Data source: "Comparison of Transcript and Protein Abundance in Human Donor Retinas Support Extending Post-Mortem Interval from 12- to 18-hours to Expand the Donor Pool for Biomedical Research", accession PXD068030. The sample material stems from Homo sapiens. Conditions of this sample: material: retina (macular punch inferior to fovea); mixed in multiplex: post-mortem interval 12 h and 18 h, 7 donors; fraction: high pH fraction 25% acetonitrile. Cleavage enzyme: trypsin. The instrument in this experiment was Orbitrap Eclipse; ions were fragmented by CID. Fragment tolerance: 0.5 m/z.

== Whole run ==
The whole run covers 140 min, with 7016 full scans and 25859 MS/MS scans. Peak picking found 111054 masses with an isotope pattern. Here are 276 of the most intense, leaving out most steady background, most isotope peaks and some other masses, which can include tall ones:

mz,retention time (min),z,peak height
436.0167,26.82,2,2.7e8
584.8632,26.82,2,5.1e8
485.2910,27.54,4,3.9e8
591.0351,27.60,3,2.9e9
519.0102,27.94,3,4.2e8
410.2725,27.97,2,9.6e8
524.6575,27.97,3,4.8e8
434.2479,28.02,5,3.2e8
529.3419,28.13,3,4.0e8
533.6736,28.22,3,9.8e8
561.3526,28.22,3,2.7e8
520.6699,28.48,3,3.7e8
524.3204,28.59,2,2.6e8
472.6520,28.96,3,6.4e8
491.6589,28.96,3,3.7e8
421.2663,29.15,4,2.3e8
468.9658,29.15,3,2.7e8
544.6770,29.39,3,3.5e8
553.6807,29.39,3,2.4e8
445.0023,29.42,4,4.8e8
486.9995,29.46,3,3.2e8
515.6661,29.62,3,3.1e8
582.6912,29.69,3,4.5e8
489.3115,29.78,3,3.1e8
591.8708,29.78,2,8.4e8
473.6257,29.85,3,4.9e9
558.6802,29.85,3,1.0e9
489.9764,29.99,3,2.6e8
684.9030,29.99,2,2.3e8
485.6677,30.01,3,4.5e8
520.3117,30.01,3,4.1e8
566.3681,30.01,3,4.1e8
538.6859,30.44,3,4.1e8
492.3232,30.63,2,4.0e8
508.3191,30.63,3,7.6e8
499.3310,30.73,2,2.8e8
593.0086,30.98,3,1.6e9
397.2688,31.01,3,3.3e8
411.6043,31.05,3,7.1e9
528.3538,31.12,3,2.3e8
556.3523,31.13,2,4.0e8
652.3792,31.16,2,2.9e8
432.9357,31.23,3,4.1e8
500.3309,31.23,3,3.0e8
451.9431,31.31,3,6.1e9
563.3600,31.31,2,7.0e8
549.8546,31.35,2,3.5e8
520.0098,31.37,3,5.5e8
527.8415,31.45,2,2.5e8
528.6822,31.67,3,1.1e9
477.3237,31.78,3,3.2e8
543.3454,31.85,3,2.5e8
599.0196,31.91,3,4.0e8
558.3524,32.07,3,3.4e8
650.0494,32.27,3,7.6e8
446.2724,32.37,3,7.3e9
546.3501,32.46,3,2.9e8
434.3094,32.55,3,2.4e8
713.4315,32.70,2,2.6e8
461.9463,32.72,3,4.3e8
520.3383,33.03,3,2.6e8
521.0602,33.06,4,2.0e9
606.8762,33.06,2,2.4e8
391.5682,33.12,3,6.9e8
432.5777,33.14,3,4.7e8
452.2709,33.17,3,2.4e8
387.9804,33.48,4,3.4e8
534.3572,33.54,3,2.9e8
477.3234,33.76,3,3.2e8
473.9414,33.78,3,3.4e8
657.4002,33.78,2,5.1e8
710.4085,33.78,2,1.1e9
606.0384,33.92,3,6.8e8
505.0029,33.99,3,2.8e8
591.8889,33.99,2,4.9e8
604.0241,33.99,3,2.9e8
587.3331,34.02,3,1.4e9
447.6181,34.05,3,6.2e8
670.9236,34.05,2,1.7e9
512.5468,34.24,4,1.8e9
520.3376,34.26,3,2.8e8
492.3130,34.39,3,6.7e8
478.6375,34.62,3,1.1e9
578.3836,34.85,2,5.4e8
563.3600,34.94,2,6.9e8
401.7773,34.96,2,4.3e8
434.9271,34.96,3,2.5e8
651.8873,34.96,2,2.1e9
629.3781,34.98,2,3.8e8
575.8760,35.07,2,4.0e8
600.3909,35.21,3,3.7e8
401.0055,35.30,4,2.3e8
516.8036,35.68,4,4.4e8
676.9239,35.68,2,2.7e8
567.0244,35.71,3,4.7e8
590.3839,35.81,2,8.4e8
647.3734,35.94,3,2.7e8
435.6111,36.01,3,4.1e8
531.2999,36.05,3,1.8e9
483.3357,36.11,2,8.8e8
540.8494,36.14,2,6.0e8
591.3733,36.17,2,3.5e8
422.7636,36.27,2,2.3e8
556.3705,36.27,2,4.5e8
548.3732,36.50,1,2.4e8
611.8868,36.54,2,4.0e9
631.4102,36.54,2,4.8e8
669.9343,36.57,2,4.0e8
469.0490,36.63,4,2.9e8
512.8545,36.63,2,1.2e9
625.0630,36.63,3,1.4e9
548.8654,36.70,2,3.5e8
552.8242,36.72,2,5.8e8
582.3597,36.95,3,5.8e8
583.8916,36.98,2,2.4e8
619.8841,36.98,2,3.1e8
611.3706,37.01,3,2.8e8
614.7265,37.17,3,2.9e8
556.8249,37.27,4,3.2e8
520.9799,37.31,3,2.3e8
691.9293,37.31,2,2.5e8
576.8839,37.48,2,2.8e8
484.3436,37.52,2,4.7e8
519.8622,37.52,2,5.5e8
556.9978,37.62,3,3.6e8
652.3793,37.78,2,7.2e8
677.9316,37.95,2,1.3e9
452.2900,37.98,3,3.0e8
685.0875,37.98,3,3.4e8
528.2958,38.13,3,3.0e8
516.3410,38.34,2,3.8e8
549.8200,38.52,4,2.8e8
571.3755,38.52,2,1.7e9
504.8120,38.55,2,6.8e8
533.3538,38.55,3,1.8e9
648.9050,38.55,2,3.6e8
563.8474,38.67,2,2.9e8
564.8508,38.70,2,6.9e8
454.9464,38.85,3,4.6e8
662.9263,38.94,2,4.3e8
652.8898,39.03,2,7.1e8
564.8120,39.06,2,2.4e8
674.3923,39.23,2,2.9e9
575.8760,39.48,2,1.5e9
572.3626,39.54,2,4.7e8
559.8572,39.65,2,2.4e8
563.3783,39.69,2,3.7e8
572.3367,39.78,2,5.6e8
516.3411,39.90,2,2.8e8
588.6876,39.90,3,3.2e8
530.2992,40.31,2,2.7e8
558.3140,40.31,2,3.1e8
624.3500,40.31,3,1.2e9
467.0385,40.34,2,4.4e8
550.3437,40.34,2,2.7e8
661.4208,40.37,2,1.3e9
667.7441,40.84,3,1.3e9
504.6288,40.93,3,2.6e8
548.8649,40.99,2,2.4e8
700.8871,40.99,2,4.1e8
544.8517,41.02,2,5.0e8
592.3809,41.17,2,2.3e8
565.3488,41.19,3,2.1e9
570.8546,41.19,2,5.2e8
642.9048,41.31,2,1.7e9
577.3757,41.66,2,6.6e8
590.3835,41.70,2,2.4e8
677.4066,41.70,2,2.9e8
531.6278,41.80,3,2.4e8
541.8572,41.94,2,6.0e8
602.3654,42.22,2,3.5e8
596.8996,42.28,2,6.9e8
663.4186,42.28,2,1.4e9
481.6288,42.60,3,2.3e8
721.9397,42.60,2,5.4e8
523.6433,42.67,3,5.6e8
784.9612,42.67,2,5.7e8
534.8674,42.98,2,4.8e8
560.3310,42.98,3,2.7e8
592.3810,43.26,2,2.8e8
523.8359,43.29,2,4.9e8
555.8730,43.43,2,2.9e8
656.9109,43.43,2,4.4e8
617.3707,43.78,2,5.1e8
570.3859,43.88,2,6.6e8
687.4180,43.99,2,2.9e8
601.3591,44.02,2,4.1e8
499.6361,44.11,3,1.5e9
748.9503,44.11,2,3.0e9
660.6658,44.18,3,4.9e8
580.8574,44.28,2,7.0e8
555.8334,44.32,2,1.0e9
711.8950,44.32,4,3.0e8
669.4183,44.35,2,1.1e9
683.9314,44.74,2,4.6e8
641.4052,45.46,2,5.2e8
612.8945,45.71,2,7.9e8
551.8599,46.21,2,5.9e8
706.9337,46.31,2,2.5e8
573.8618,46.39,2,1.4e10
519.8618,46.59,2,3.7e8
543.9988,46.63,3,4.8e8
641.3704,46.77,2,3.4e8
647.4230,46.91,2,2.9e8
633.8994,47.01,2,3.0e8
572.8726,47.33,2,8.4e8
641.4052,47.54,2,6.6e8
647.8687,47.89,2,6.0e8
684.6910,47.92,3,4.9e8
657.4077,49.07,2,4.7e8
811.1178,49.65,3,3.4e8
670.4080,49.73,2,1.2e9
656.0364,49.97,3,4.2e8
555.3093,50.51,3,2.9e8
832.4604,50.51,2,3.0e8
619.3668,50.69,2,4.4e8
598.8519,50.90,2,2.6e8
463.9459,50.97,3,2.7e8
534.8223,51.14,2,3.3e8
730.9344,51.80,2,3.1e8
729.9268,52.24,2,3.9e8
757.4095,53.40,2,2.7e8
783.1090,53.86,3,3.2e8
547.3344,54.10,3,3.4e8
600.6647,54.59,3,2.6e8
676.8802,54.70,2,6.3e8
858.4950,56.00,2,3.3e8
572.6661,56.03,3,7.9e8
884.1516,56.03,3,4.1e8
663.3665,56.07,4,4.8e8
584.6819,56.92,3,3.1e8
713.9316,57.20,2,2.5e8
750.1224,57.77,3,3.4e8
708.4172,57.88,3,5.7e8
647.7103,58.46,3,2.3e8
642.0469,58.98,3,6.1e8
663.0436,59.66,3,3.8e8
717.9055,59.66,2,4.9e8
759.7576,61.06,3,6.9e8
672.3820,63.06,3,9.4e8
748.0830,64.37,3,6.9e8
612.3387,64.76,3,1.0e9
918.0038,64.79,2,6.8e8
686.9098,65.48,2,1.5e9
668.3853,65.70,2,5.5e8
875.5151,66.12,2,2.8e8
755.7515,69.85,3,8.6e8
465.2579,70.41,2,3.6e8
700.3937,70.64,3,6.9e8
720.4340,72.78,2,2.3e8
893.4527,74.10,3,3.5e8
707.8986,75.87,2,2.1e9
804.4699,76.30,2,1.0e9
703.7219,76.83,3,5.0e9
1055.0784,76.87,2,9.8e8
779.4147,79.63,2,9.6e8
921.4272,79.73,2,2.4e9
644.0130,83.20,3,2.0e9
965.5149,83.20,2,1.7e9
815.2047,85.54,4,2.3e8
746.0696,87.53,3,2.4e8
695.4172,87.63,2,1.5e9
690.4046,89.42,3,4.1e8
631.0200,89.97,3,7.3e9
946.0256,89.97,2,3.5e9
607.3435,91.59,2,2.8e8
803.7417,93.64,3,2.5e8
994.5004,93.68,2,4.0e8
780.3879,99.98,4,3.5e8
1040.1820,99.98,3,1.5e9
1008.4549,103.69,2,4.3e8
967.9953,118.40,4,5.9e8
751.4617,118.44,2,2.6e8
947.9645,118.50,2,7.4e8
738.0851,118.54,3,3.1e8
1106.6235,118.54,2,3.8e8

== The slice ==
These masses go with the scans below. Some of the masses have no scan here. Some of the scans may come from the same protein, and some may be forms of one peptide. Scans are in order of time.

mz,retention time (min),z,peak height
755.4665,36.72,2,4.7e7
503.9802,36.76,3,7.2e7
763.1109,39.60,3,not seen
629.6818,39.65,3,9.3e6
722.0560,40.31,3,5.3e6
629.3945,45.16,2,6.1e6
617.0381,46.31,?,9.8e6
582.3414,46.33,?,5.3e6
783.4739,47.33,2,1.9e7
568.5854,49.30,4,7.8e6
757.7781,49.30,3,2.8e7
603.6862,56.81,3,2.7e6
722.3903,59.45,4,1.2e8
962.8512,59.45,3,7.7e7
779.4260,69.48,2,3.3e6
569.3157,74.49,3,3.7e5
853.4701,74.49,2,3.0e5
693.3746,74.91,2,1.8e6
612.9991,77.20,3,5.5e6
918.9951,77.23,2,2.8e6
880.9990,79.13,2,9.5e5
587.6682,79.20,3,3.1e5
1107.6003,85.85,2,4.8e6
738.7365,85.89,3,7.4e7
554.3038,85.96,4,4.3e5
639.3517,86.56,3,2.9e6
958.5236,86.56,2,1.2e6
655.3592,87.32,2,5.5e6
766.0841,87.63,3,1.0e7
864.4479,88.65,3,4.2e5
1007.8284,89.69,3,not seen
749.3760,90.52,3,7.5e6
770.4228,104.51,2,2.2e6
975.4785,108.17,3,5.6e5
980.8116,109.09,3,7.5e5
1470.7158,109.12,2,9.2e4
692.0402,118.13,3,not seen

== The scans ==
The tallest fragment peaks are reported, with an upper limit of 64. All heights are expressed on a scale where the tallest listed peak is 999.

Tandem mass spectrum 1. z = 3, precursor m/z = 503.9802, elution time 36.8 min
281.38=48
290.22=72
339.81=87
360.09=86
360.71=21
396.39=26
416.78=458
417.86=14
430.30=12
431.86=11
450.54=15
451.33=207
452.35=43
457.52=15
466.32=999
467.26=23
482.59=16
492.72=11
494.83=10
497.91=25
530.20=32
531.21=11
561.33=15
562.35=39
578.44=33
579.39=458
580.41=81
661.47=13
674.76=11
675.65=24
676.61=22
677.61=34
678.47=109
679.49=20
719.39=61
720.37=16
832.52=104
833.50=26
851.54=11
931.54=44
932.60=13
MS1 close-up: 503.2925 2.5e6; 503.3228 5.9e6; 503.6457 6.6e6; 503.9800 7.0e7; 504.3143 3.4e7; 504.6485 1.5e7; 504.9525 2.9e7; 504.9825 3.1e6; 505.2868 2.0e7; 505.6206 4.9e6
Ion assignments: 466.32 [b6(2+)]; 416.78 [b5(2+)]; 579.39 [y2]; 451.33 [y1]; 678.47 [y3]; 832.52 [b5]; 339.81 [y3(2+)]; 360.09 [b4(2+)]; 580.41 [y2 isotope]; 290.22 [y2(2+)]; 719.39 [b4]; 931.54 [b6]; 452.35 [y1 isotope]; 562.35 [y2-17]; 833.50 [b5 isotope]; 396.39 [y4(2+)]; 679.49 [y3 isotope]; 720.37 [b4 isotope]; 932.60 [b6 isotope]
Proposed peptide: [+304.2071]-SQQALVQK[+304.2071]
Conf.: 90%

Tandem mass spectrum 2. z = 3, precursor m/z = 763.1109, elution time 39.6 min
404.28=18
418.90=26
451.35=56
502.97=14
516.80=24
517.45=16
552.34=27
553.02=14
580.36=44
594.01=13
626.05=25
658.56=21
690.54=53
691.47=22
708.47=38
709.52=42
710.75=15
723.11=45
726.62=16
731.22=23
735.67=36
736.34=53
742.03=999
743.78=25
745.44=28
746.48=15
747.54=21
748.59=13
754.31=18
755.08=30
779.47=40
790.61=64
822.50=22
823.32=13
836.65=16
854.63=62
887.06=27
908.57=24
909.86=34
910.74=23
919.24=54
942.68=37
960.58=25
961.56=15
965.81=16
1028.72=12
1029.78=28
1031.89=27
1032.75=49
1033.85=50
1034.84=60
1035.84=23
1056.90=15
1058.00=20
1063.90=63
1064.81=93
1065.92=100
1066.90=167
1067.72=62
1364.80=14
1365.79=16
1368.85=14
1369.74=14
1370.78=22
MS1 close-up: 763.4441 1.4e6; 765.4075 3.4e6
Ion assignments: 790.61 [b9(2+)]; 854.63 [b10(2+)]; 451.35 [y1]; 919.24 [b11(2+)]; 1032.75 [b4]; 580.36 [y2]; 779.47 [y4]; 708.47 [y3]; 942.68 [y11(2+)]; 755.08 [b8(2+)]; 418.90 [b2(2+)]; 626.05 [b6(2+)]; 908.57 [y5]; 404.28 [b1]; 836.65 [b2]
Proposed peptide: [+304.2071]-VK[+304.2071]PVAM[+15.9949]EEAQEK[+304.2071]
Conf.: 99%

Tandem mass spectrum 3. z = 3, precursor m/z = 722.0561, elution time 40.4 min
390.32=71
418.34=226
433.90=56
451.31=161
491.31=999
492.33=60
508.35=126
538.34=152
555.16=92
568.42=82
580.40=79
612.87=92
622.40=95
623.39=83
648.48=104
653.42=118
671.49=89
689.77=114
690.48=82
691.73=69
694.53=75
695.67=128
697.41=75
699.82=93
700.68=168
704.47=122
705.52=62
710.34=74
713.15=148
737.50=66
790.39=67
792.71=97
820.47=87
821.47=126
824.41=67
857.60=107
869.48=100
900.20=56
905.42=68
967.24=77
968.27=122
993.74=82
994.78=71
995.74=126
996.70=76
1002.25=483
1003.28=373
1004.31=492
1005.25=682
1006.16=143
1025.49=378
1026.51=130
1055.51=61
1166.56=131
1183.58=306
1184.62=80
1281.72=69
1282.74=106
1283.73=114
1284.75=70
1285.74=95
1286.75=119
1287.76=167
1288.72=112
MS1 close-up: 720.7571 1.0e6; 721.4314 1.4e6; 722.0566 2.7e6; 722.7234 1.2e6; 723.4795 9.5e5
Ion assignments: 491.31 [b3(2+)]; 1183.58 [y6]; 451.31 [y1]; 857.60 [b8(2+)]; 648.48 [b5(2+)]; 869.48 [y4]; 1184.62 [y6 isotope]; 580.40 [y2]; 737.50 [b1]; 1055.51 [y5]; 433.90 [b2(2+)]
Proposed peptide: [+304.2071]-K[+304.2071]EN[+0.9840]QWC[+57.0215]EEK[+304.2071]
Conf.: 98%

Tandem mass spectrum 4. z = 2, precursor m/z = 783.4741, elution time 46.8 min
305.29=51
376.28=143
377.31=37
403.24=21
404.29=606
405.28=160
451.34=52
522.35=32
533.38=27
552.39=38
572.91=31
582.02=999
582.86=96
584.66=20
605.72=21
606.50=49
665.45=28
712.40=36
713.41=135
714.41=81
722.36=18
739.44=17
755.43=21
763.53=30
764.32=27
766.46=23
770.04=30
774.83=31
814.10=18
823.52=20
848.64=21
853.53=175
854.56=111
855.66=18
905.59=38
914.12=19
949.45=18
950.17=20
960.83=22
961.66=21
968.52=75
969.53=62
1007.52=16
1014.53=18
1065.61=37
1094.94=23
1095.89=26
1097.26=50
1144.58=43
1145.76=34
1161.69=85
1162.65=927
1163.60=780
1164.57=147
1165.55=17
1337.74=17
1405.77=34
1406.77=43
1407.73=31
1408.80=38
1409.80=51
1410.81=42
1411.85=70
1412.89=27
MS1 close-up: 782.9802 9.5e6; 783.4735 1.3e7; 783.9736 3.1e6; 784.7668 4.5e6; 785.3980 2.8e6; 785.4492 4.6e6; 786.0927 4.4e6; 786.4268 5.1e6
Ion assignments: 582.02 [y8(2+)]; 1162.65 [y8]; 1163.60 [y8 isotope]; 404.29 [b1]; 853.53 [y5]; 405.28 [b1 isotope]; 376.28 [a1]; 713.41 [b4]; 854.56 [y5 isotope]; 714.41 [b4 isotope]; 968.52 [y6]; 451.34 [y1]; 1144.58 [y8-18]; 552.39 [y2]; 1065.61 [y7]; 1145.76 [y8-18 isotope]; 665.45 [y3]; 533.38 [y7(2+)]; 766.46 [y4]; 1014.53 [b7]
Proposed peptide: [+304.2071]-VPPN[+0.9840]STLTK[+304.2071]
Conf.: 99%

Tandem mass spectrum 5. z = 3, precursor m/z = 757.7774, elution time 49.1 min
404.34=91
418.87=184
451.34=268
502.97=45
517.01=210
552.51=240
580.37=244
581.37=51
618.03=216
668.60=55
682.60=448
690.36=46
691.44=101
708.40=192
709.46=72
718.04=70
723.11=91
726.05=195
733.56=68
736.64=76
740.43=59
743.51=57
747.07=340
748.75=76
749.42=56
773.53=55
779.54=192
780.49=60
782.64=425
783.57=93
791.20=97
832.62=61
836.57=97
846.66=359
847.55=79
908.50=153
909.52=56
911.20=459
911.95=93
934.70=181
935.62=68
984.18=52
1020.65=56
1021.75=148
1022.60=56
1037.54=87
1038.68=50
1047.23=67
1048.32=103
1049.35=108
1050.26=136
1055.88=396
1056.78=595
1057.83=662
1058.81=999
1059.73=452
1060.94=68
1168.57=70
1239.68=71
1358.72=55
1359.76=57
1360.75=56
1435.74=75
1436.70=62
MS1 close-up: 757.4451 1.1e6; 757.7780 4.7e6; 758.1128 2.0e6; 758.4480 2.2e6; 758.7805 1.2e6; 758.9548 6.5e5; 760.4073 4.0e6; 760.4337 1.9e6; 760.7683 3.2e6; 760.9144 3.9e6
Compared with scan 2, the neutral mass is about 16.00 Da lighter. Shared peaks include that scan's b1, b2, b2(2+), y1, y2, y3, y4 and y5. Moved by the same mass, divided by the ion's charge: scan 2's b6(2+) to 618.03, b8(2+) to 747.07, b9(2+) to 782.64, b10(2+) to 846.66, b11(2+) to 911.20.
Ion assignments: 911.20 [b11(2+)]; 682.60 [b7(2+)]; 782.64 [b9(2+)]; 846.66 [b10(2+)]; 747.07 [b8(2+)]; 451.34 [y1]; 580.37 [y2]; 552.51 [b5(2+)]; 618.03 [b6(2+)]; 517.01 [b4(2+)]; 708.40 [y3]; 779.54 [y4]; 418.87 [b2(2+)]; 934.70 [y11(2+)]; 908.50 [y5]; 691.44 [y3-17]; 836.57 [b2]; 404.34 [b1]; 1037.54 [y6]; 1435.74 [y10]; 1239.68 [y8]; 1168.57 [y7]; 1436.70 [y10 isotope]; 780.49 [y4 isotope]; 909.52 [y5 isotope]; 773.53 [b9-18(2+)]; 581.37 [y2 isotope]; 1038.68 [y6 isotope]; 690.36 [y3-18]
Proposed peptide: [+304.2071]-VK[+304.2071]PVAMEEAQEK[+304.2071]
Conf.: 99%

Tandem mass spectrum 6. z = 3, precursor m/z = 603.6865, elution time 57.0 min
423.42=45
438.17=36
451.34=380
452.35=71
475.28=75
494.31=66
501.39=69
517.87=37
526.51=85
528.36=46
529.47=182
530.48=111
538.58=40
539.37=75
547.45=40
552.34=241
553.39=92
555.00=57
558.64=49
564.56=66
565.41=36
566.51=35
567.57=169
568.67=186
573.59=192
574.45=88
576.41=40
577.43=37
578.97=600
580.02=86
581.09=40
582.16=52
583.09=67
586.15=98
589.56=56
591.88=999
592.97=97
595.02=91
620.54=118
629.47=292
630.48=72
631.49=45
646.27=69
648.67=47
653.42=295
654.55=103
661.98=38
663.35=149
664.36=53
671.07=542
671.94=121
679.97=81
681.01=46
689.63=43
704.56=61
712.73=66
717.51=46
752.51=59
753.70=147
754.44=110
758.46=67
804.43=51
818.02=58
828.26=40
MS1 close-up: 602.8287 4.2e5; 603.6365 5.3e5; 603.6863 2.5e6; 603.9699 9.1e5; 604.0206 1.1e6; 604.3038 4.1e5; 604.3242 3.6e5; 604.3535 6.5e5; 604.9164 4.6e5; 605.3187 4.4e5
Ion assignments: 578.97 [b8(2+)]; 671.07 [b10-18(2+)]; 451.34 [y1]; 653.42 [y3]; 629.47 [b9(2+)]; 552.34 [y2]; 529.47 [b7(2+)]; 663.35 [b3]; 620.54 [b9-18(2+)]; 654.55 [y3 isotope]; 553.39 [y2 isotope]; 679.97 [b10(2+)]; 452.35 [y1 isotope]; 752.51 [y4]; 664.36 [b3 isotope]
Proposed peptide: [+304.2071]-MLNPPAEVTTK[+304.2071]
Conf.: 99%

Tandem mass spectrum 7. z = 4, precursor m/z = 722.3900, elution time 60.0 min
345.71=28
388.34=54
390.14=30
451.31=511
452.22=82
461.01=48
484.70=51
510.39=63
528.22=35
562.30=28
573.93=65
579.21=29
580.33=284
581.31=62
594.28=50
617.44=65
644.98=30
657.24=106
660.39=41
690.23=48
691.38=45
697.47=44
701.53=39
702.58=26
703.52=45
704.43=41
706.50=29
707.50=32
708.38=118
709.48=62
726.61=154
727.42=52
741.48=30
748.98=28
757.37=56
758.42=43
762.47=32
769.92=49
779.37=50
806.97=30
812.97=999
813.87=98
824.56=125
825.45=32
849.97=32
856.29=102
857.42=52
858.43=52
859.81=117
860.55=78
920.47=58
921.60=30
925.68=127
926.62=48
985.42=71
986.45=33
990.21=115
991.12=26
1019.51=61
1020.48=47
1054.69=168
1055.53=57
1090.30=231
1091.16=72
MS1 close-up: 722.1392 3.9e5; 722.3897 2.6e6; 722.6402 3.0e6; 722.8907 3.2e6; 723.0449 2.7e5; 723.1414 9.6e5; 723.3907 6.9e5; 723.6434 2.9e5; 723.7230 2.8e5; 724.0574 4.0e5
Relative to scan 5, the neutral mass is about 615.22 Da heavier. Recurring here: scan 5's y1, y2, y3 and y4. Shifted by that mass, divided by the ion's charge: scan 5's b2(2+) to 726.61 (b7(2+) here), b4(2+) to 824.56 (b9(2+) here), b5(2+) to 859.81 (b10(2+) here), b7(2+) to 990.21 (b12(2+) here), b8(2+) to 1054.69 (b13(2+) here).
Ion assignments: 451.31 [y1]; 580.33 [y2]; 1090.30 [b14(2+)]; 1054.69 [b13(2+)]; 726.61 [b7(2+)]; 925.68 [b11(2+) or y11-18(2+)]; 824.56 [b9(2+)]; 708.38 [y3]; 859.81 [b10(2+)]; 990.21 [b12(2+)]; 452.22 [y1 isotope]; 709.48 [y3 isotope]; 581.31 [y2 isotope]; 920.47 [b5]; 757.37 [b4]; 594.28 [b3]; 779.37 [y4]; 762.47 [y4-17]; 921.60 [b5 isotope]; 562.30 [y2-18]
Proposed peptide: [+304.2071]-SSDYYVK[+304.2071]PVAMEEAQEK[+304.2071]
Conf.: 99%

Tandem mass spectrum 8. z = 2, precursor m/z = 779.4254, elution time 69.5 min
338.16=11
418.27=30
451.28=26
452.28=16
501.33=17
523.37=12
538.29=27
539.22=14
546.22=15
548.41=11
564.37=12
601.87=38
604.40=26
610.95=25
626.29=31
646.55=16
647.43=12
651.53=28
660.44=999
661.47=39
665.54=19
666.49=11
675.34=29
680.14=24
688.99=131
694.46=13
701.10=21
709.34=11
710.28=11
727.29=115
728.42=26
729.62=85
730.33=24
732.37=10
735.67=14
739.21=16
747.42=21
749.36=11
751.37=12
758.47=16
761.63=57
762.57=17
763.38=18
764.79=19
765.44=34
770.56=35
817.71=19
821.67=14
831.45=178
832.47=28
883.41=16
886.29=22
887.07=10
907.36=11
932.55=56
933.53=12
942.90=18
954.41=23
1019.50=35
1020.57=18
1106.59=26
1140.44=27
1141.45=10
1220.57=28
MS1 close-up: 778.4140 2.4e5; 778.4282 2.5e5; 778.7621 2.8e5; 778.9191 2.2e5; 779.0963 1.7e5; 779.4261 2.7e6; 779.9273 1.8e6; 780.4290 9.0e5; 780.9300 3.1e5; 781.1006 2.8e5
Ion assignments: 831.45 [b6]; 727.29 [y7]; 932.55 [b7]; 770.56 [prec-18(2+)]; 1019.50 [b8]; 626.29 [y6]; 418.27 [b1]; 675.34 [b4]; 1220.57 [b10]; 832.47 [b6 isotope]; 1140.44 [y12]; 604.40 [b3]; 1106.59 [b9]; 728.42 [y7 isotope]; 954.41 [y10]; 1020.57 [b8 isotope]; 933.53 [b7 isotope]; 1141.45 [y12 isotope]
Proposed peptide: [+304.2071]-ISVAGVTSSNVGY
Conf.: 99%

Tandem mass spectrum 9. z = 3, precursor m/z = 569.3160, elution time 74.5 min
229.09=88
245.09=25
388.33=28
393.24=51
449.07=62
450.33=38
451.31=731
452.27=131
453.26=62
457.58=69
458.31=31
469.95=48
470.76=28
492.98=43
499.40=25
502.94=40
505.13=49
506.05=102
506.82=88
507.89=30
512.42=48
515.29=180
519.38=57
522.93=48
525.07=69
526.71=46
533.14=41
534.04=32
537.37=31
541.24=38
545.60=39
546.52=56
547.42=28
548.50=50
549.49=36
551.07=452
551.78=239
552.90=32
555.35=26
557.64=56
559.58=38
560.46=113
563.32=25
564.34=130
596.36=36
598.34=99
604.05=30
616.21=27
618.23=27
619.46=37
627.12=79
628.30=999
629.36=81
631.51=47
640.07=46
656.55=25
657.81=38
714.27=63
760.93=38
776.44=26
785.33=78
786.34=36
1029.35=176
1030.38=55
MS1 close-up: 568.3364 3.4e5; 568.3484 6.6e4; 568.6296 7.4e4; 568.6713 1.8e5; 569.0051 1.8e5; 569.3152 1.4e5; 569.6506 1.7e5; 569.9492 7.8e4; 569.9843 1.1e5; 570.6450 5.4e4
Ion assignments: 628.30 [b8(2+)]; 451.31 [y1]; 515.29 [b6(2+)]; 1029.35 [b6]; 452.27 [y1 isotope]; 564.34 [y2]; 506.05 [b6-18(2+)]; 785.33 [b4]; 714.27 [b3]; 1030.38 [b6 isotope]; 786.34 [b4 isotope]; 555.35 [a2]
Proposed peptide: [+304.2071]-YDMAEDLLK[+304.2071]
Conf.: 99%

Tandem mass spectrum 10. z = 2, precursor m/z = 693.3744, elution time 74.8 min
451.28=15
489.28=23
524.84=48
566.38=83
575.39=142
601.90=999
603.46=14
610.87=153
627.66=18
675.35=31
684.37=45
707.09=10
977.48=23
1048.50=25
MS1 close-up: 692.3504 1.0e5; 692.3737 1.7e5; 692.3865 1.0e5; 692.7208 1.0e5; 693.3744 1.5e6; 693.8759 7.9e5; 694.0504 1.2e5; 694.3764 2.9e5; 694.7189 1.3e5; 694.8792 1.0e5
Ion assignments: 684.37 [prec-18(2+)]; 1048.50 [b7]; 977.48 [b6]
Proposed peptide: [+304.2071]-LTAC[+57.0215]QVATAF
Conf.: 60%
Next best: none of these, probability 40%

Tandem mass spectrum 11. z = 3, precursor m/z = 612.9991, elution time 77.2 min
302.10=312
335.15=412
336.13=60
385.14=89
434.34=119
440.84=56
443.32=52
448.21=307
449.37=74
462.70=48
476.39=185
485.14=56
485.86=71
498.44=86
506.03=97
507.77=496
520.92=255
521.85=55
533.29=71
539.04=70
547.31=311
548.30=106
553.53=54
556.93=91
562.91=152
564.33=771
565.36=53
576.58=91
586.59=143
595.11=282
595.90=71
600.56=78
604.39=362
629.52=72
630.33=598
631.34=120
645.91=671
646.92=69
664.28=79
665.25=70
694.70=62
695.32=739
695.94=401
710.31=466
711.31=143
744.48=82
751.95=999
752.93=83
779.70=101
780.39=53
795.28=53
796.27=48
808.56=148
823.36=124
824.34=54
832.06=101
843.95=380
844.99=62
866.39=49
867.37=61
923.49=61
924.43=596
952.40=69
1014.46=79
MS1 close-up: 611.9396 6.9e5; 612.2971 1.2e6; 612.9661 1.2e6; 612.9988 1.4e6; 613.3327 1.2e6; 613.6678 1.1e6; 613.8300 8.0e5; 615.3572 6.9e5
Ion assignments: 751.95 [b11(2+)]; 564.33 [b8(2+)]; 695.32 [b10(2+)]; 645.91 [b9(2+)]; 630.33 [b3]; 507.77 [b7(2+)]; 710.31 [y5]; 335.15 [y2]; 604.39 [y10(2+)]; 547.31 [y4]; 448.21 [y3]; 711.31 [y5 isotope]; 823.36 [y6]; 631.34 [b3 isotope]; 434.34 [b6-18(2+)]; 548.30 [y4 isotope]; 832.06 [b12(2+)]; 1014.46 [b7]; 449.37 [y3 isotope]; 952.40 [y7]; 824.34 [y6 isotope]; 443.32 [b6(2+)]
Proposed peptide: [+304.2071]-DPLPSAELYVLC[+57.0215]R
Conf.: 99%

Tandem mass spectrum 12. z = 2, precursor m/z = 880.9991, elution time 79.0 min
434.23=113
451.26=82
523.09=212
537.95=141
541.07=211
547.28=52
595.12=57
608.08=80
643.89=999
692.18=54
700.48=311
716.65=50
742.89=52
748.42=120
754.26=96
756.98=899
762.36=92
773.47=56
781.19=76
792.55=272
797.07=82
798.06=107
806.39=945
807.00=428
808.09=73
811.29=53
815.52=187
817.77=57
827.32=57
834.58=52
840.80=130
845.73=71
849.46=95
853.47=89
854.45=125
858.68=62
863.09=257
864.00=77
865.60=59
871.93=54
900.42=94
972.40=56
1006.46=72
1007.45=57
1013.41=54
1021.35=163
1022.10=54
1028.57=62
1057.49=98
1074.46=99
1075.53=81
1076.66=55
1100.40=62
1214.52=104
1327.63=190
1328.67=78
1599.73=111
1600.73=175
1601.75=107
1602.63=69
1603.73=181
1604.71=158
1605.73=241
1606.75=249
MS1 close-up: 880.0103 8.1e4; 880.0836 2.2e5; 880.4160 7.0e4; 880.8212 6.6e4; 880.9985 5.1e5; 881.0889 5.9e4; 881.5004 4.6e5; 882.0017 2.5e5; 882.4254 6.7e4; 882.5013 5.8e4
Ion assignments: 643.89 [b9(2+)]; 806.39 [b12(2+)]; 756.98 [b11(2+)]; 700.48 [b10(2+)]; 1327.63 [y12]; 537.95 [b7(2+)]; 748.42 [b4]; 434.23 [b1]; 1214.52 [y11]; 1074.46 [b7]; 1057.49 [b7-17]; 900.42 [y8]; 1075.53 [b7 isotope]; 608.08 [y11(2+)]; 1328.67 [y12 isotope]; 1100.40 [y10]; 1013.41 [y9]; 871.93 [prec-18(2+)]; 547.28 [b2]
Proposed peptide: [+304.2071]-ELNSLGRPDILVM
Conf.: 99%

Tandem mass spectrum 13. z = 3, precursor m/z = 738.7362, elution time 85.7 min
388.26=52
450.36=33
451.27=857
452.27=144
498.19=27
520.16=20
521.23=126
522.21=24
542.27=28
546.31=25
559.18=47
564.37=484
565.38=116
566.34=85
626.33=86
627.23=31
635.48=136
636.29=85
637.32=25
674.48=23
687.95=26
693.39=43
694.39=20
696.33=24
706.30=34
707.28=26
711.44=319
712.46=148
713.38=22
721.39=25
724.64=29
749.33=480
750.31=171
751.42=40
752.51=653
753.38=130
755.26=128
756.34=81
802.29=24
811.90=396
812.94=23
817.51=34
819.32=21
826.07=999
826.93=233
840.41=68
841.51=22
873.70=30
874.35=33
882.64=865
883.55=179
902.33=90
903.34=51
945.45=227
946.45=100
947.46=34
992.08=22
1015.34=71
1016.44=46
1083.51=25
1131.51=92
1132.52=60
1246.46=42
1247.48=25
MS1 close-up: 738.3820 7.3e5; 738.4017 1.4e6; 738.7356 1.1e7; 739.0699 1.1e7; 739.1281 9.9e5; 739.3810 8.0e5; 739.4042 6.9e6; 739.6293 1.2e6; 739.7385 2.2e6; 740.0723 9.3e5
Ion assignments: 826.07 [b11(2+)]; 882.64 [b12(2+)]; 451.27 [y1]; 752.51 [b10(2+)]; 564.37 [y2]; 749.33 [b4]; 711.44 [y3]; 945.45 [b6]; 750.31 [b4 isotope]; 712.46 [y3 isotope]; 452.27 [y1 isotope]; 635.48 [y7(2+)]; 521.23 [b2]; 565.38 [y2 isotope]; 946.45 [b6 isotope]; 1131.51 [b7]; 626.33 [y7-18(2+)]; 840.41 [y4]; 1132.52 [b7 isotope]; 693.39 [y3-18]; 542.27 [y6(2+)]; 687.95 [b9(2+)]; 721.39 [a4]; 1083.51 [y6]; 546.31 [y2-18]; 522.21 [b2 isotope]; 841.51 [y4 isotope]
Proposed peptide: [+304.2071]-TDDIPVWDQEFLK[+304.2071]
Conf.: 99%

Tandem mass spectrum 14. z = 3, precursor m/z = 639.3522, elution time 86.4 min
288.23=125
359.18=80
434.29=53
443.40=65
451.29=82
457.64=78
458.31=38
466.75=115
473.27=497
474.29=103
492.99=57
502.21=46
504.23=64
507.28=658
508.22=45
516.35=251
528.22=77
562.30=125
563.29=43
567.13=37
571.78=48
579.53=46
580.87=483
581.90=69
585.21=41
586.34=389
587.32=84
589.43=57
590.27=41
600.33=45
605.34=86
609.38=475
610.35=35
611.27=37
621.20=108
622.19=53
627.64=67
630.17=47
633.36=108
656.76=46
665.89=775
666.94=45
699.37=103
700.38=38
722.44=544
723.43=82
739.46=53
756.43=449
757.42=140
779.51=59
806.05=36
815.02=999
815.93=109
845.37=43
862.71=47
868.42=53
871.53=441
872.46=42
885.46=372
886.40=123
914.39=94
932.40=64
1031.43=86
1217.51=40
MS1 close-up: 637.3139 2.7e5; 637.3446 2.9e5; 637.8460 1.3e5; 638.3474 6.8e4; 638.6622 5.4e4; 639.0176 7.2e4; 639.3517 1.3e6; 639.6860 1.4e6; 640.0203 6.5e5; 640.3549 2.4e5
Ion assignments: 815.02 [b13(2+)]; 665.89 [b10(2+)]; 507.28 [b7-18(2+)]; 722.44 [b11(2+)]; 473.27 [y4]; 580.87 [b8(2+)]; 609.38 [b9(2+)]; 756.43 [y7]; 871.53 [b14(2+)]; 586.34 [y5]; 885.46 [y8]; 516.35 [b7(2+)]; 757.42 [y7 isotope]; 288.23 [y2]; 562.30 [b2]; 886.40 [y8 isotope]; 466.75 [b6(2+)]; 633.36 [b3]; 474.29 [y4 isotope]; 699.37 [y6]; 914.39 [b6-18]; 605.34 [a3]; 1031.43 [b7]; 587.32 [y5 isotope]; 359.18 [y3]; 443.40 [y8(2+)]; 932.40 [b6]; 779.51 [b12(2+)]; 492.99 [y9(2+)]; 868.42 [y8-17]; 739.46 [y7-17]; 571.78 [b8-18(2+)]; 600.33 [b9-18(2+)]; 845.37 [b5]; 563.29 [b2 isotope]; 1217.51 [b9]; 700.38 [y6 isotope]
Proposed peptide: [+304.2071]-EQAPDSVEGLLNALR
Conf.: 99%

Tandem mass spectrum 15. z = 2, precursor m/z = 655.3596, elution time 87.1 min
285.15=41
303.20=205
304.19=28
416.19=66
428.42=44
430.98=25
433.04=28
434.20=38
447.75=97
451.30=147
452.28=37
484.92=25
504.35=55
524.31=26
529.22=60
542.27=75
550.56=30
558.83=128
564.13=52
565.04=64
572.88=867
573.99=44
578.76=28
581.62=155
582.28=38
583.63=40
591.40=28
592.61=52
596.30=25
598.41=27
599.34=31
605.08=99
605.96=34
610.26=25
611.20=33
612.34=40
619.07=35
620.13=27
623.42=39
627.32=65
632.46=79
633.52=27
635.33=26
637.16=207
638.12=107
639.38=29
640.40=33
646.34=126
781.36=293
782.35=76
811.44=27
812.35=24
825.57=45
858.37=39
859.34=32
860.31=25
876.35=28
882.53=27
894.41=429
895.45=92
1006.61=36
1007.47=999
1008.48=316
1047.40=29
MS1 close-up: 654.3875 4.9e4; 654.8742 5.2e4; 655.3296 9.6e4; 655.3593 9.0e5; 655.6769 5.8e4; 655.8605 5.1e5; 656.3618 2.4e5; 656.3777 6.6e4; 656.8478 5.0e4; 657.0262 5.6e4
Ion assignments: 1007.47 [b6]; 572.88 [b7(2+)]; 894.41 [b5]; 1008.48 [b6 isotope]; 781.36 [b4]; 303.20 [y2]; 646.34 [prec-18(2+)]; 895.45 [b5 isotope]; 782.35 [b4 isotope]; 416.19 [y3]; 529.22 [y4]; 285.15 [y2-18]; 858.37 [y7-18]; 434.20 [b1]; 640.40 [y5-18]
Proposed peptide: [+304.2071]-EFAEILHF
Conf.: 99%

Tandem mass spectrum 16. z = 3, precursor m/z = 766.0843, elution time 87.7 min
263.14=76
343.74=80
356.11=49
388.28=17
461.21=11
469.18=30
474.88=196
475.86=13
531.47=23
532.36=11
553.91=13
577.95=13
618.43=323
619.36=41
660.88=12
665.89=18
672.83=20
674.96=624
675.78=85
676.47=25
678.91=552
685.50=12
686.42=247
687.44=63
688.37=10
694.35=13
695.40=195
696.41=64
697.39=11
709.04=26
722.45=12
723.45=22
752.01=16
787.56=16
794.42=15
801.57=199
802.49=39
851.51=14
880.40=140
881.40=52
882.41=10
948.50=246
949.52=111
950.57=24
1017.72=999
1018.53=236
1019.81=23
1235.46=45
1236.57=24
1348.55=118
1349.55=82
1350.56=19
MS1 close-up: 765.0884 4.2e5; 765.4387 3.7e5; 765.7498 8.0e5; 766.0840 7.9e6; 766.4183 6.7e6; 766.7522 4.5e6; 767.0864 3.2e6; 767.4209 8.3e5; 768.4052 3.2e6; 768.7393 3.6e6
Ion assignments: 1017.72 [b13(2+)]; 674.96 [b9(2+)]; 618.43 [b8(2+)]; 948.50 [y6]; 801.57 [b12(2+)]; 474.88 [y6(2+)]; 695.40 [y3]; 880.40 [b5]; 1348.55 [b9]; 949.52 [y6 isotope]; 1349.55 [b9 isotope]; 263.14 [y2]; 696.41 [y3 isotope]; 881.40 [b5 isotope]; 1235.46 [b8]; 709.04 [y10(2+)]; 1236.57 [b8 isotope]; 531.47 [y7(2+)]; 723.45 [b10(2+)]; 794.42 [y4]; 851.51 [y5]
Proposed peptide: [+304.2071]-DTMDLPEELPGVK[+304.2071]PF
Conf.: 99%

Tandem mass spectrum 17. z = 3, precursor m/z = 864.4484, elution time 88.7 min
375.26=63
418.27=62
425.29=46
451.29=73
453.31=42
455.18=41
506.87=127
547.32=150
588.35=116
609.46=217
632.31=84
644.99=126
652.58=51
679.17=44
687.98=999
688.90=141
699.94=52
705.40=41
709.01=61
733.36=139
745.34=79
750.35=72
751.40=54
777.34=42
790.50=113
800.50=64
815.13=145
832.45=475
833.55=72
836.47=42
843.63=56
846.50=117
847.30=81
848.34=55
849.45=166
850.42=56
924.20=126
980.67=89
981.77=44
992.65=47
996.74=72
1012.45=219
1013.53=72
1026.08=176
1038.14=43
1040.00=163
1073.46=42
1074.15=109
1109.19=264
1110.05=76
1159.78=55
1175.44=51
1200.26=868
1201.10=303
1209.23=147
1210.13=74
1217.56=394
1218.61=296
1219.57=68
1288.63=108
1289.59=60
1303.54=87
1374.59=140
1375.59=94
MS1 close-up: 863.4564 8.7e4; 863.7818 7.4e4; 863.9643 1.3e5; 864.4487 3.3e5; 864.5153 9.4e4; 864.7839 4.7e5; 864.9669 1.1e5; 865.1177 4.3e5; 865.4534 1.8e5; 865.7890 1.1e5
Ion assignments: 687.98 [b10(2+)]; 1200.26 [b20-18(2+)]; 1217.56 [y11]; 1218.61 [y11 isotope]; 1109.19 [b18(2+)]; 1012.45 [b7]; 609.46 [y11(2+)]; 849.45 [b6]; 1209.23 [b20(2+)]; 1374.59 [b10]; 506.87 [b7(2+)]; 644.99 [y12(2+)]; 924.20 [b14(2+)]; 588.35 [b8(2+)]; 790.50 [y14(2+)]; 1288.63 [y12]; 1375.59 [b10 isotope]; 980.67 [b15(2+)]; 1303.54 [b9]; 632.31 [y6]; 745.34 [y7]; 750.35 [b5]; 1013.53 [b7 isotope]; 375.26 [y3]; 709.01 [y13(2+)]; 1289.59 [y12 isotope]; 850.42 [b6 isotope]; 1159.78 [b19(2+)]; 1175.44 [b8]; 1038.14 [b16(2+)]; 1073.46 [b17(2+)]
Proposed peptide: [+304.2071]-GTTEGVYYQAPDFLLDAATVR
Conf.: 90%

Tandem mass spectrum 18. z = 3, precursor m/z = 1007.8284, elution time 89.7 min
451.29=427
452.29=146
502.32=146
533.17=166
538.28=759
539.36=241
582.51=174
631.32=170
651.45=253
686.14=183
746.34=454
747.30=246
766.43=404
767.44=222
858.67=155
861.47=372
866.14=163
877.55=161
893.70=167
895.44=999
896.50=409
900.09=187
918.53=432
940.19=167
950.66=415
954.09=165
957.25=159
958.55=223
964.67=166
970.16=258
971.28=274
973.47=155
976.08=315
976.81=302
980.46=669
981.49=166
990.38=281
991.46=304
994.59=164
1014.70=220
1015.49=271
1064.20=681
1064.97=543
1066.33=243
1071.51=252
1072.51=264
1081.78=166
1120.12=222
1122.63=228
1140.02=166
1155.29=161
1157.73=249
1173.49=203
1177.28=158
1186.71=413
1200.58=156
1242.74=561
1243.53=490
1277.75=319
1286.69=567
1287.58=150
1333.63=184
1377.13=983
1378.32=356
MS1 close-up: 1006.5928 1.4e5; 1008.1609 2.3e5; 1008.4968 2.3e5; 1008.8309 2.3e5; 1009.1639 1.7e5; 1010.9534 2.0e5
Ion assignments: 895.44 [y5]; 538.28 [y2]; 1064.20 [b15(2+)]; 1242.74 [b18(2+)]; 746.34 [b3]; 451.29 [y1]; 950.66 [b12(2+)]; 896.50 [y5 isotope]; 766.43 [y4]; 1277.75 [y19(2+)]; 976.08 [y15(2+)]; 651.45 [y3]; 1071.51 [b5]; 747.30 [b3 isotope]; 539.36 [y2 isotope]; 1122.63 [y8]; 767.44 [y4 isotope]; 1014.70 [b14(2+)]; 900.09 [b11(2+)]; 686.14 [y10(2+)]; 631.32 [b2]; 994.59 [y6]; 452.29 [y1 isotope]
Proposed peptide: [+304.2071]-YYDPK[+100.0160]TC[+57.0215]GFDFTGAVEDISK[+304.2071]
Conf.: 85%
Next best: none of these, probability 15%

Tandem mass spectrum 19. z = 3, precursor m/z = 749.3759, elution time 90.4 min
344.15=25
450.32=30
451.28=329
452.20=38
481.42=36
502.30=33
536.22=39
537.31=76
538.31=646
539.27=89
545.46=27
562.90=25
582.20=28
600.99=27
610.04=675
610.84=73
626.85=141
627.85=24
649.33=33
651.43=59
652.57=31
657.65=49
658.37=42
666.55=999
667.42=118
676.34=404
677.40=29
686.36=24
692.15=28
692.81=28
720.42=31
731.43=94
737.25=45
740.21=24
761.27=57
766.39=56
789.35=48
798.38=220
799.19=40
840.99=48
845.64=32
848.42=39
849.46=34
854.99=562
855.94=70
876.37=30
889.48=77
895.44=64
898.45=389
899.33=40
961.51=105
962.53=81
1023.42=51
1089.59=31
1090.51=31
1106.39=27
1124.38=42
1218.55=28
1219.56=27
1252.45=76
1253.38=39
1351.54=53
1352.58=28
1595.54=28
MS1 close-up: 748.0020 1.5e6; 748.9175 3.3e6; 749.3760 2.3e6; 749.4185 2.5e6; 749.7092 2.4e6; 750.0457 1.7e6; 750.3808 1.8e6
Compared with scan 18, this peptide measures about 775.36 Da lighter. Recurring here: that scan's y1, y2, y3, y4 and y5. Shifted by that mass, divided by the ion's charge: that scan's b14(2+) to 626.85 (b9(2+) here), b15(2+) to 676.34 (b10(2+) here), b18(2+) to 854.99 (b13(2+) here).
Ion assignments: 538.31 [y2]; 854.99 [b13(2+)]; 676.34 [b10(2+)]; 898.45 [b14(2+)]; 451.28 [y1]; 798.38 [b12(2+)]; 626.85 [b9(2+)]; 539.27 [y2 isotope]; 889.48 [b14-18(2+)]; 1252.45 [b9]; 895.44 [y5]; 651.43 [y3]; 761.27 [b4]; 766.39 [y4]; 1351.54 [b10]; 1023.42 [b6]; 789.35 [b12-18(2+)]; 1124.38 [b7]; 1253.38 [b9 isotope]; 452.20 [y1 isotope]; 652.57 [y3 isotope]; 876.37 [b5]; 1595.54 [b12]; 1352.58 [b10 isotope]; 582.20 [b8-18(2+)]; 1106.39 [b7-18]
Proposed peptide: [+304.2071]-TC[+47.9847]GFDFTGAVEDISK[+304.2071]
Conf.: 85%
Next best: none of these, probability 15%

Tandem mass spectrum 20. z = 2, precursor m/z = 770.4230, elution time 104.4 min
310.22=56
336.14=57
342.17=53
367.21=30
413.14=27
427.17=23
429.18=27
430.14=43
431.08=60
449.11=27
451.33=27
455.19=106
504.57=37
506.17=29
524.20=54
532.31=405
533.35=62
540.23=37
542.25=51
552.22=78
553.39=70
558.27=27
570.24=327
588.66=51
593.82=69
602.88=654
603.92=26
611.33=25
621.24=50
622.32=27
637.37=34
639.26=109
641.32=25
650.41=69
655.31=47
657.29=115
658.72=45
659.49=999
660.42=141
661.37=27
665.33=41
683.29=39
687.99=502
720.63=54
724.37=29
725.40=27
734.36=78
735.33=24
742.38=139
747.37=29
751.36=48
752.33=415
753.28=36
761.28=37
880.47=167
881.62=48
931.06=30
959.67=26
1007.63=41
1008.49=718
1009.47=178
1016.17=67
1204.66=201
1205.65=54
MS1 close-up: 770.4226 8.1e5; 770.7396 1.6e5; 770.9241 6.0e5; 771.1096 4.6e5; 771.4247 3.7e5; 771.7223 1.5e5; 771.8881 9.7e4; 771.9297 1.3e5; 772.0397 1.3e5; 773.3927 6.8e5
Ion assignments: 1008.49 [b6]; 532.31 [y5]; 1204.66 [b8]; 1009.47 [b6 isotope]; 880.47 [b5]; 660.42 [y6]; 533.35 [y5 isotope]; 336.14 [y3]; 1205.65 [b8 isotope]; 751.36 [b4]; 881.62 [b5 isotope]; 661.37 [y6 isotope]
Proposed peptide: [+304.2071]-ADFLEQPVLGF
Conf.: 75%
Next best: none of these, probability 25%

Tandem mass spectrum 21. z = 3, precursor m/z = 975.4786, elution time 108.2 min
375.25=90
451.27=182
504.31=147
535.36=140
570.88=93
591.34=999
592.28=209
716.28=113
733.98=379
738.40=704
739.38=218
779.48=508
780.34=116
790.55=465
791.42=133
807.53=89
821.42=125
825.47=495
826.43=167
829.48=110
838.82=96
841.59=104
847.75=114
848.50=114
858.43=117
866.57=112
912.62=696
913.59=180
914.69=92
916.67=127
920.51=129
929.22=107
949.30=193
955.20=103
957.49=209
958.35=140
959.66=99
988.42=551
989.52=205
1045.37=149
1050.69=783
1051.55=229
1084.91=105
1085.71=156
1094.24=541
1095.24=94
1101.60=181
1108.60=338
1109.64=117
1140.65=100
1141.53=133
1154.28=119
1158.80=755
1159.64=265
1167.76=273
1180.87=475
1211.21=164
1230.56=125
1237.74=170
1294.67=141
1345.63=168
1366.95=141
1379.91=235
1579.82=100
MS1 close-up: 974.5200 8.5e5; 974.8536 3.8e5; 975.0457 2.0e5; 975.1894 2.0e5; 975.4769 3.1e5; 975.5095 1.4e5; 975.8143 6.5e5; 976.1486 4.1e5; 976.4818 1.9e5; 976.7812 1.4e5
Ion assignments: 591.34 [y5]; 1050.69 [b16(2+)]; 1158.80 [b18-18(2+)]; 738.40 [y6]; 912.62 [b14(2+)]; 988.42 [y8]; 1094.24 [b17(2+)]; 779.48 [b4]; 825.47 [y7]; 790.55 [b12(2+)]; 733.98 [b11(2+)]; 1108.60 [b7]; 1167.76 [b18(2+)]; 739.38 [y6 isotope]; 592.28 [y5 isotope]; 989.52 [y8 isotope]; 1101.60 [y9]; 1345.63 [y11]; 826.43 [y7 isotope]; 1211.21 [b19(2+)]; 504.31 [y4]; 1294.67 [b9]; 535.36 [b2]; 1230.56 [y10]; 1109.64 [b7 isotope]; 780.34 [b4 isotope]; 866.57 [b5]; 1579.82 [b12]; 375.25 [y3]
Proposed peptide: [+304.2071]-MVMISLEGEDGLDEIYSFSESLR
Conf.: 99%

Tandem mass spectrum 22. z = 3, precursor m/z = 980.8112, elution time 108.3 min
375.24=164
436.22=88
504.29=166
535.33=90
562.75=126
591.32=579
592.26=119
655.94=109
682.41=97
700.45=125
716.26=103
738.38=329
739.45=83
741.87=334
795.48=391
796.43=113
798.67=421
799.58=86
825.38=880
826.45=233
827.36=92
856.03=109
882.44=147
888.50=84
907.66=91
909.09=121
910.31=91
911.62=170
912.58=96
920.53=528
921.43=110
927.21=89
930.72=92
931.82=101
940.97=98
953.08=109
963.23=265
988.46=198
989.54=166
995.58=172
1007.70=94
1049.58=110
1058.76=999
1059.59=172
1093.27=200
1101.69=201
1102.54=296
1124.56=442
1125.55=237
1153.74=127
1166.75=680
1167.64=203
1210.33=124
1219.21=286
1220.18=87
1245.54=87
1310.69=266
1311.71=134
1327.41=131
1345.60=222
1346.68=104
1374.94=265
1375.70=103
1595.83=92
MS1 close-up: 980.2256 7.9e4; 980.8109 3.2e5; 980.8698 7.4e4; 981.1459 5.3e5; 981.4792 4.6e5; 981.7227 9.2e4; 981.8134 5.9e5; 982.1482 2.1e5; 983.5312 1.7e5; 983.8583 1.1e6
Relative to scan 21, this peptide measures about 16.00 Da heavier. Recurring here: that scan's y3, y4, y5, y6, y7, y8, y9 and y11. Moved by the same mass, divided by the ion's charge: that scan's b4 to 795.48, b5 to 882.44, b7 to 1124.56, b9 to 1310.69, b11(2+) to 741.87.
Ion assignments: 1058.76 [b16(2+)]; 825.38 [y7]; 1166.75 [b18-18(2+)]; 591.32 [y5]; 920.53 [b14(2+)]; 1124.56 [b7]; 798.67 [b12(2+)]; 795.48 [b4]; 741.87 [b11(2+)]; 738.38 [y6]; 1219.21 [b19(2+)]; 1310.69 [b9]; 1125.55 [b7 isotope]; 826.45 [y7 isotope]; 1345.60 [y11]; 1101.69 [y9]; 1093.27 [b17-18(2+)]; 988.46 [y8]; 995.58 [b6]; 911.62 [b14-18(2+)]; 504.29 [y4]; 375.24 [y3]; 882.44 [b5]; 1311.71 [b9 isotope]; 1327.41 [b21(2+)]; 909.09 [y16(2+)]; 592.26 [y5 isotope]; 796.43 [b4 isotope]; 1049.58 [b16-18(2+)]; 856.03 [b13(2+)]; 1346.68 [y11 isotope]; 682.41 [b3]; 1595.83 [b12]; 535.33 [b2]; 436.22 [b1]; 739.45 [y6 isotope]
Proposed peptide: [+304.2071]-MVM[+15.9949]ISLEGEDGLDEIYSFSESLR
Conf.: 90%
Next best: [+304.2071]-M[+15.9949]VMISLEGEDGLDEIYSFSESLR, probability 10%
These differ only in where the modification sits.

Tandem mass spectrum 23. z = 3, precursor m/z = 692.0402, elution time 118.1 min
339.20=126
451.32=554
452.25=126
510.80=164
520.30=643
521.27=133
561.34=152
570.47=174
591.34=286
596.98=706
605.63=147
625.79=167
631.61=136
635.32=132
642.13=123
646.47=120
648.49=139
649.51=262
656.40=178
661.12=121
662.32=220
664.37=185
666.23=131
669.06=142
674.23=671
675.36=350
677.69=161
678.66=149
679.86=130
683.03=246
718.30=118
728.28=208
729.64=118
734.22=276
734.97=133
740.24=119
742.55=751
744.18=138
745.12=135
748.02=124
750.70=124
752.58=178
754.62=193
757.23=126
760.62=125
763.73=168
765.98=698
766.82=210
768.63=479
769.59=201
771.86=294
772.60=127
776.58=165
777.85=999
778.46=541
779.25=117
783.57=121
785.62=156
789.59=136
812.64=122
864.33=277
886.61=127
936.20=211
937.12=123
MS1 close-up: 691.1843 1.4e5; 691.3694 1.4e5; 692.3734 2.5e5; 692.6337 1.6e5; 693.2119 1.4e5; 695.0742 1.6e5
Ion assignments: none
Proposed peptide: no confident match

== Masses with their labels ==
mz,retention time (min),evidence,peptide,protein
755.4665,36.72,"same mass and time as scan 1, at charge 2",[+304.2071]-SQQALVQK[+304.2071],-
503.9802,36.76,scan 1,[+304.2071]-SQQALVQK[+304.2071],-
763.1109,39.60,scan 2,[+304.2071]-VK[+304.2071]PVAM[+15.9949]EEAQEK[+304.2071],SAG
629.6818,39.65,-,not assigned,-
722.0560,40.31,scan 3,[+304.2071]-K[+304.2071]EN[+0.9840]QWC[+57.0215]EEK[+304.2071],SKP1
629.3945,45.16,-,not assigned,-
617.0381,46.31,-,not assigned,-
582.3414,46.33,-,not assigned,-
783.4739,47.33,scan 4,[+304.2071]-VPPN[+0.9840]STLTK[+304.2071],SAG
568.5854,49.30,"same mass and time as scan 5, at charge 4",[+304.2071]-VK[+304.2071]PVAMEEAQEK[+304.2071],SAG
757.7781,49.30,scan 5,[+304.2071]-VK[+304.2071]PVAMEEAQEK[+304.2071],SAG
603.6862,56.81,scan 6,[+304.2071]-MLNPPAEVTTK[+304.2071],XRCC5
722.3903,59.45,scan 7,[+304.2071]-SSDYYVK[+304.2071]PVAMEEAQEK[+304.2071],SAG
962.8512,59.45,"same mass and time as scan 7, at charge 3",[+304.2071]-SSDYYVK[+304.2071]PVAMEEAQEK[+304.2071],SAG
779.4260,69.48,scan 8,[+304.2071]-ISVAGVTSSNVGY,GOT2
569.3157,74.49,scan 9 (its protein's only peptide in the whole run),[+304.2071]-YDMAEDLLK[+304.2071],TTC21B (rests on one peptide)
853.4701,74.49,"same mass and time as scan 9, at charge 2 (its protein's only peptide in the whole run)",[+304.2071]-YDMAEDLLK[+304.2071],TTC21B (rests on one peptide)
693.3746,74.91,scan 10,[+304.2071]-LTAC[+57.0215]QVATAF (uncertain),"ASMTL, if the peptide is right"
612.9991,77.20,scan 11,[+304.2071]-DPLPSAELYVLC[+57.0215]R,ASMTL
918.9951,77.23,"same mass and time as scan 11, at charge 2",[+304.2071]-DPLPSAELYVLC[+57.0215]R,ASMTL
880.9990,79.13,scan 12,[+304.2071]-ELNSLGRPDILVM,MMUT
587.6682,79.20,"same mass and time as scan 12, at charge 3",[+304.2071]-ELNSLGRPDILVM,MMUT
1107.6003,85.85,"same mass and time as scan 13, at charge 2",[+304.2071]-TDDIPVWDQEFLK[+304.2071],SKP1
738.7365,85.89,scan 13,[+304.2071]-TDDIPVWDQEFLK[+304.2071],SKP1
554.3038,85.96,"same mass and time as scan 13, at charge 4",[+304.2071]-TDDIPVWDQEFLK[+304.2071],SKP1
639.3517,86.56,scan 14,[+304.2071]-EQAPDSVEGLLNALR,CYRIA
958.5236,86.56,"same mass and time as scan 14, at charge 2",[+304.2071]-EQAPDSVEGLLNALR,CYRIA
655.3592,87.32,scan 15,[+304.2071]-EFAEILHF,CYRIA
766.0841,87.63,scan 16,[+304.2071]-DTMDLPEELPGVK[+304.2071]PF,MMUT
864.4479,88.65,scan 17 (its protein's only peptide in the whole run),[+304.2071]-GTTEGVYYQAPDFLLDAATVR,LAMA1 (rests on one peptide)
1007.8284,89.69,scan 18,[+304.2071]-YYDPK[+100.0160]TC[+57.0215]GFDFTGAVEDISK[+304.2071],GOT2
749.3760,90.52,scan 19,[+304.2071]-TC[+47.9847]GFDFTGAVEDISK[+304.2071],GOT2
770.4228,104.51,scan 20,[+304.2071]-ADFLEQPVLGF (uncertain),"SLC4A1, if the peptide is right"
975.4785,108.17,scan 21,[+304.2071]-MVMISLEGEDGLDEIYSFSESLR,XRCC5
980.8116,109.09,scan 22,[+304.2071]-MVM[+15.9949]ISLEGEDGLDEIYSFSESLR (site uncertain),XRCC5
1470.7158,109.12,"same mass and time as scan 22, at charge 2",[+304.2071]-MVM[+15.9949]ISLEGEDGLDEIYSFSESLR (site uncertain),XRCC5
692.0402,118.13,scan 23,not assigned,-

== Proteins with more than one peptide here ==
- Scans 2, 4, 5 and 7: 3 peptides of S-arrestin (SAG, P10523). These scans cover residues 255-280 of its 405 residues.
- Scans 3 and 13: 2 peptides of S-phase kinase-associated protein 1 (SKP1, P63208). These scans cover residues 82-94 and 155-163 of its 163 residues.
- Scans 6, 21 and 22: 2 peptides of X-ray repair cross-complementing protein 5 (XRCC5, P13010). These scans cover residues 210-232 and 515-525 of its 732 residues.
- Scans 8, 18 and 19: 3 peptides of Aspartate aminotransferase, mitochondrial (GOT2, P00505). These scans cover residues 181-200 and 408-420 of its 430 residues.
- Scans 12 and 16: 2 peptides of Methylmalonyl-CoA mutase, mitochondrial (MMUT, P22033). These scans cover residues 77-91 and 688-700 of its 750 residues.
- Scans 14 and 15: 2 peptides of CYFIP-related Rac1 interactor A (CYRIA, Q9H0Q0). These scans cover residues 130-137 and 289-303 of its 323 residues.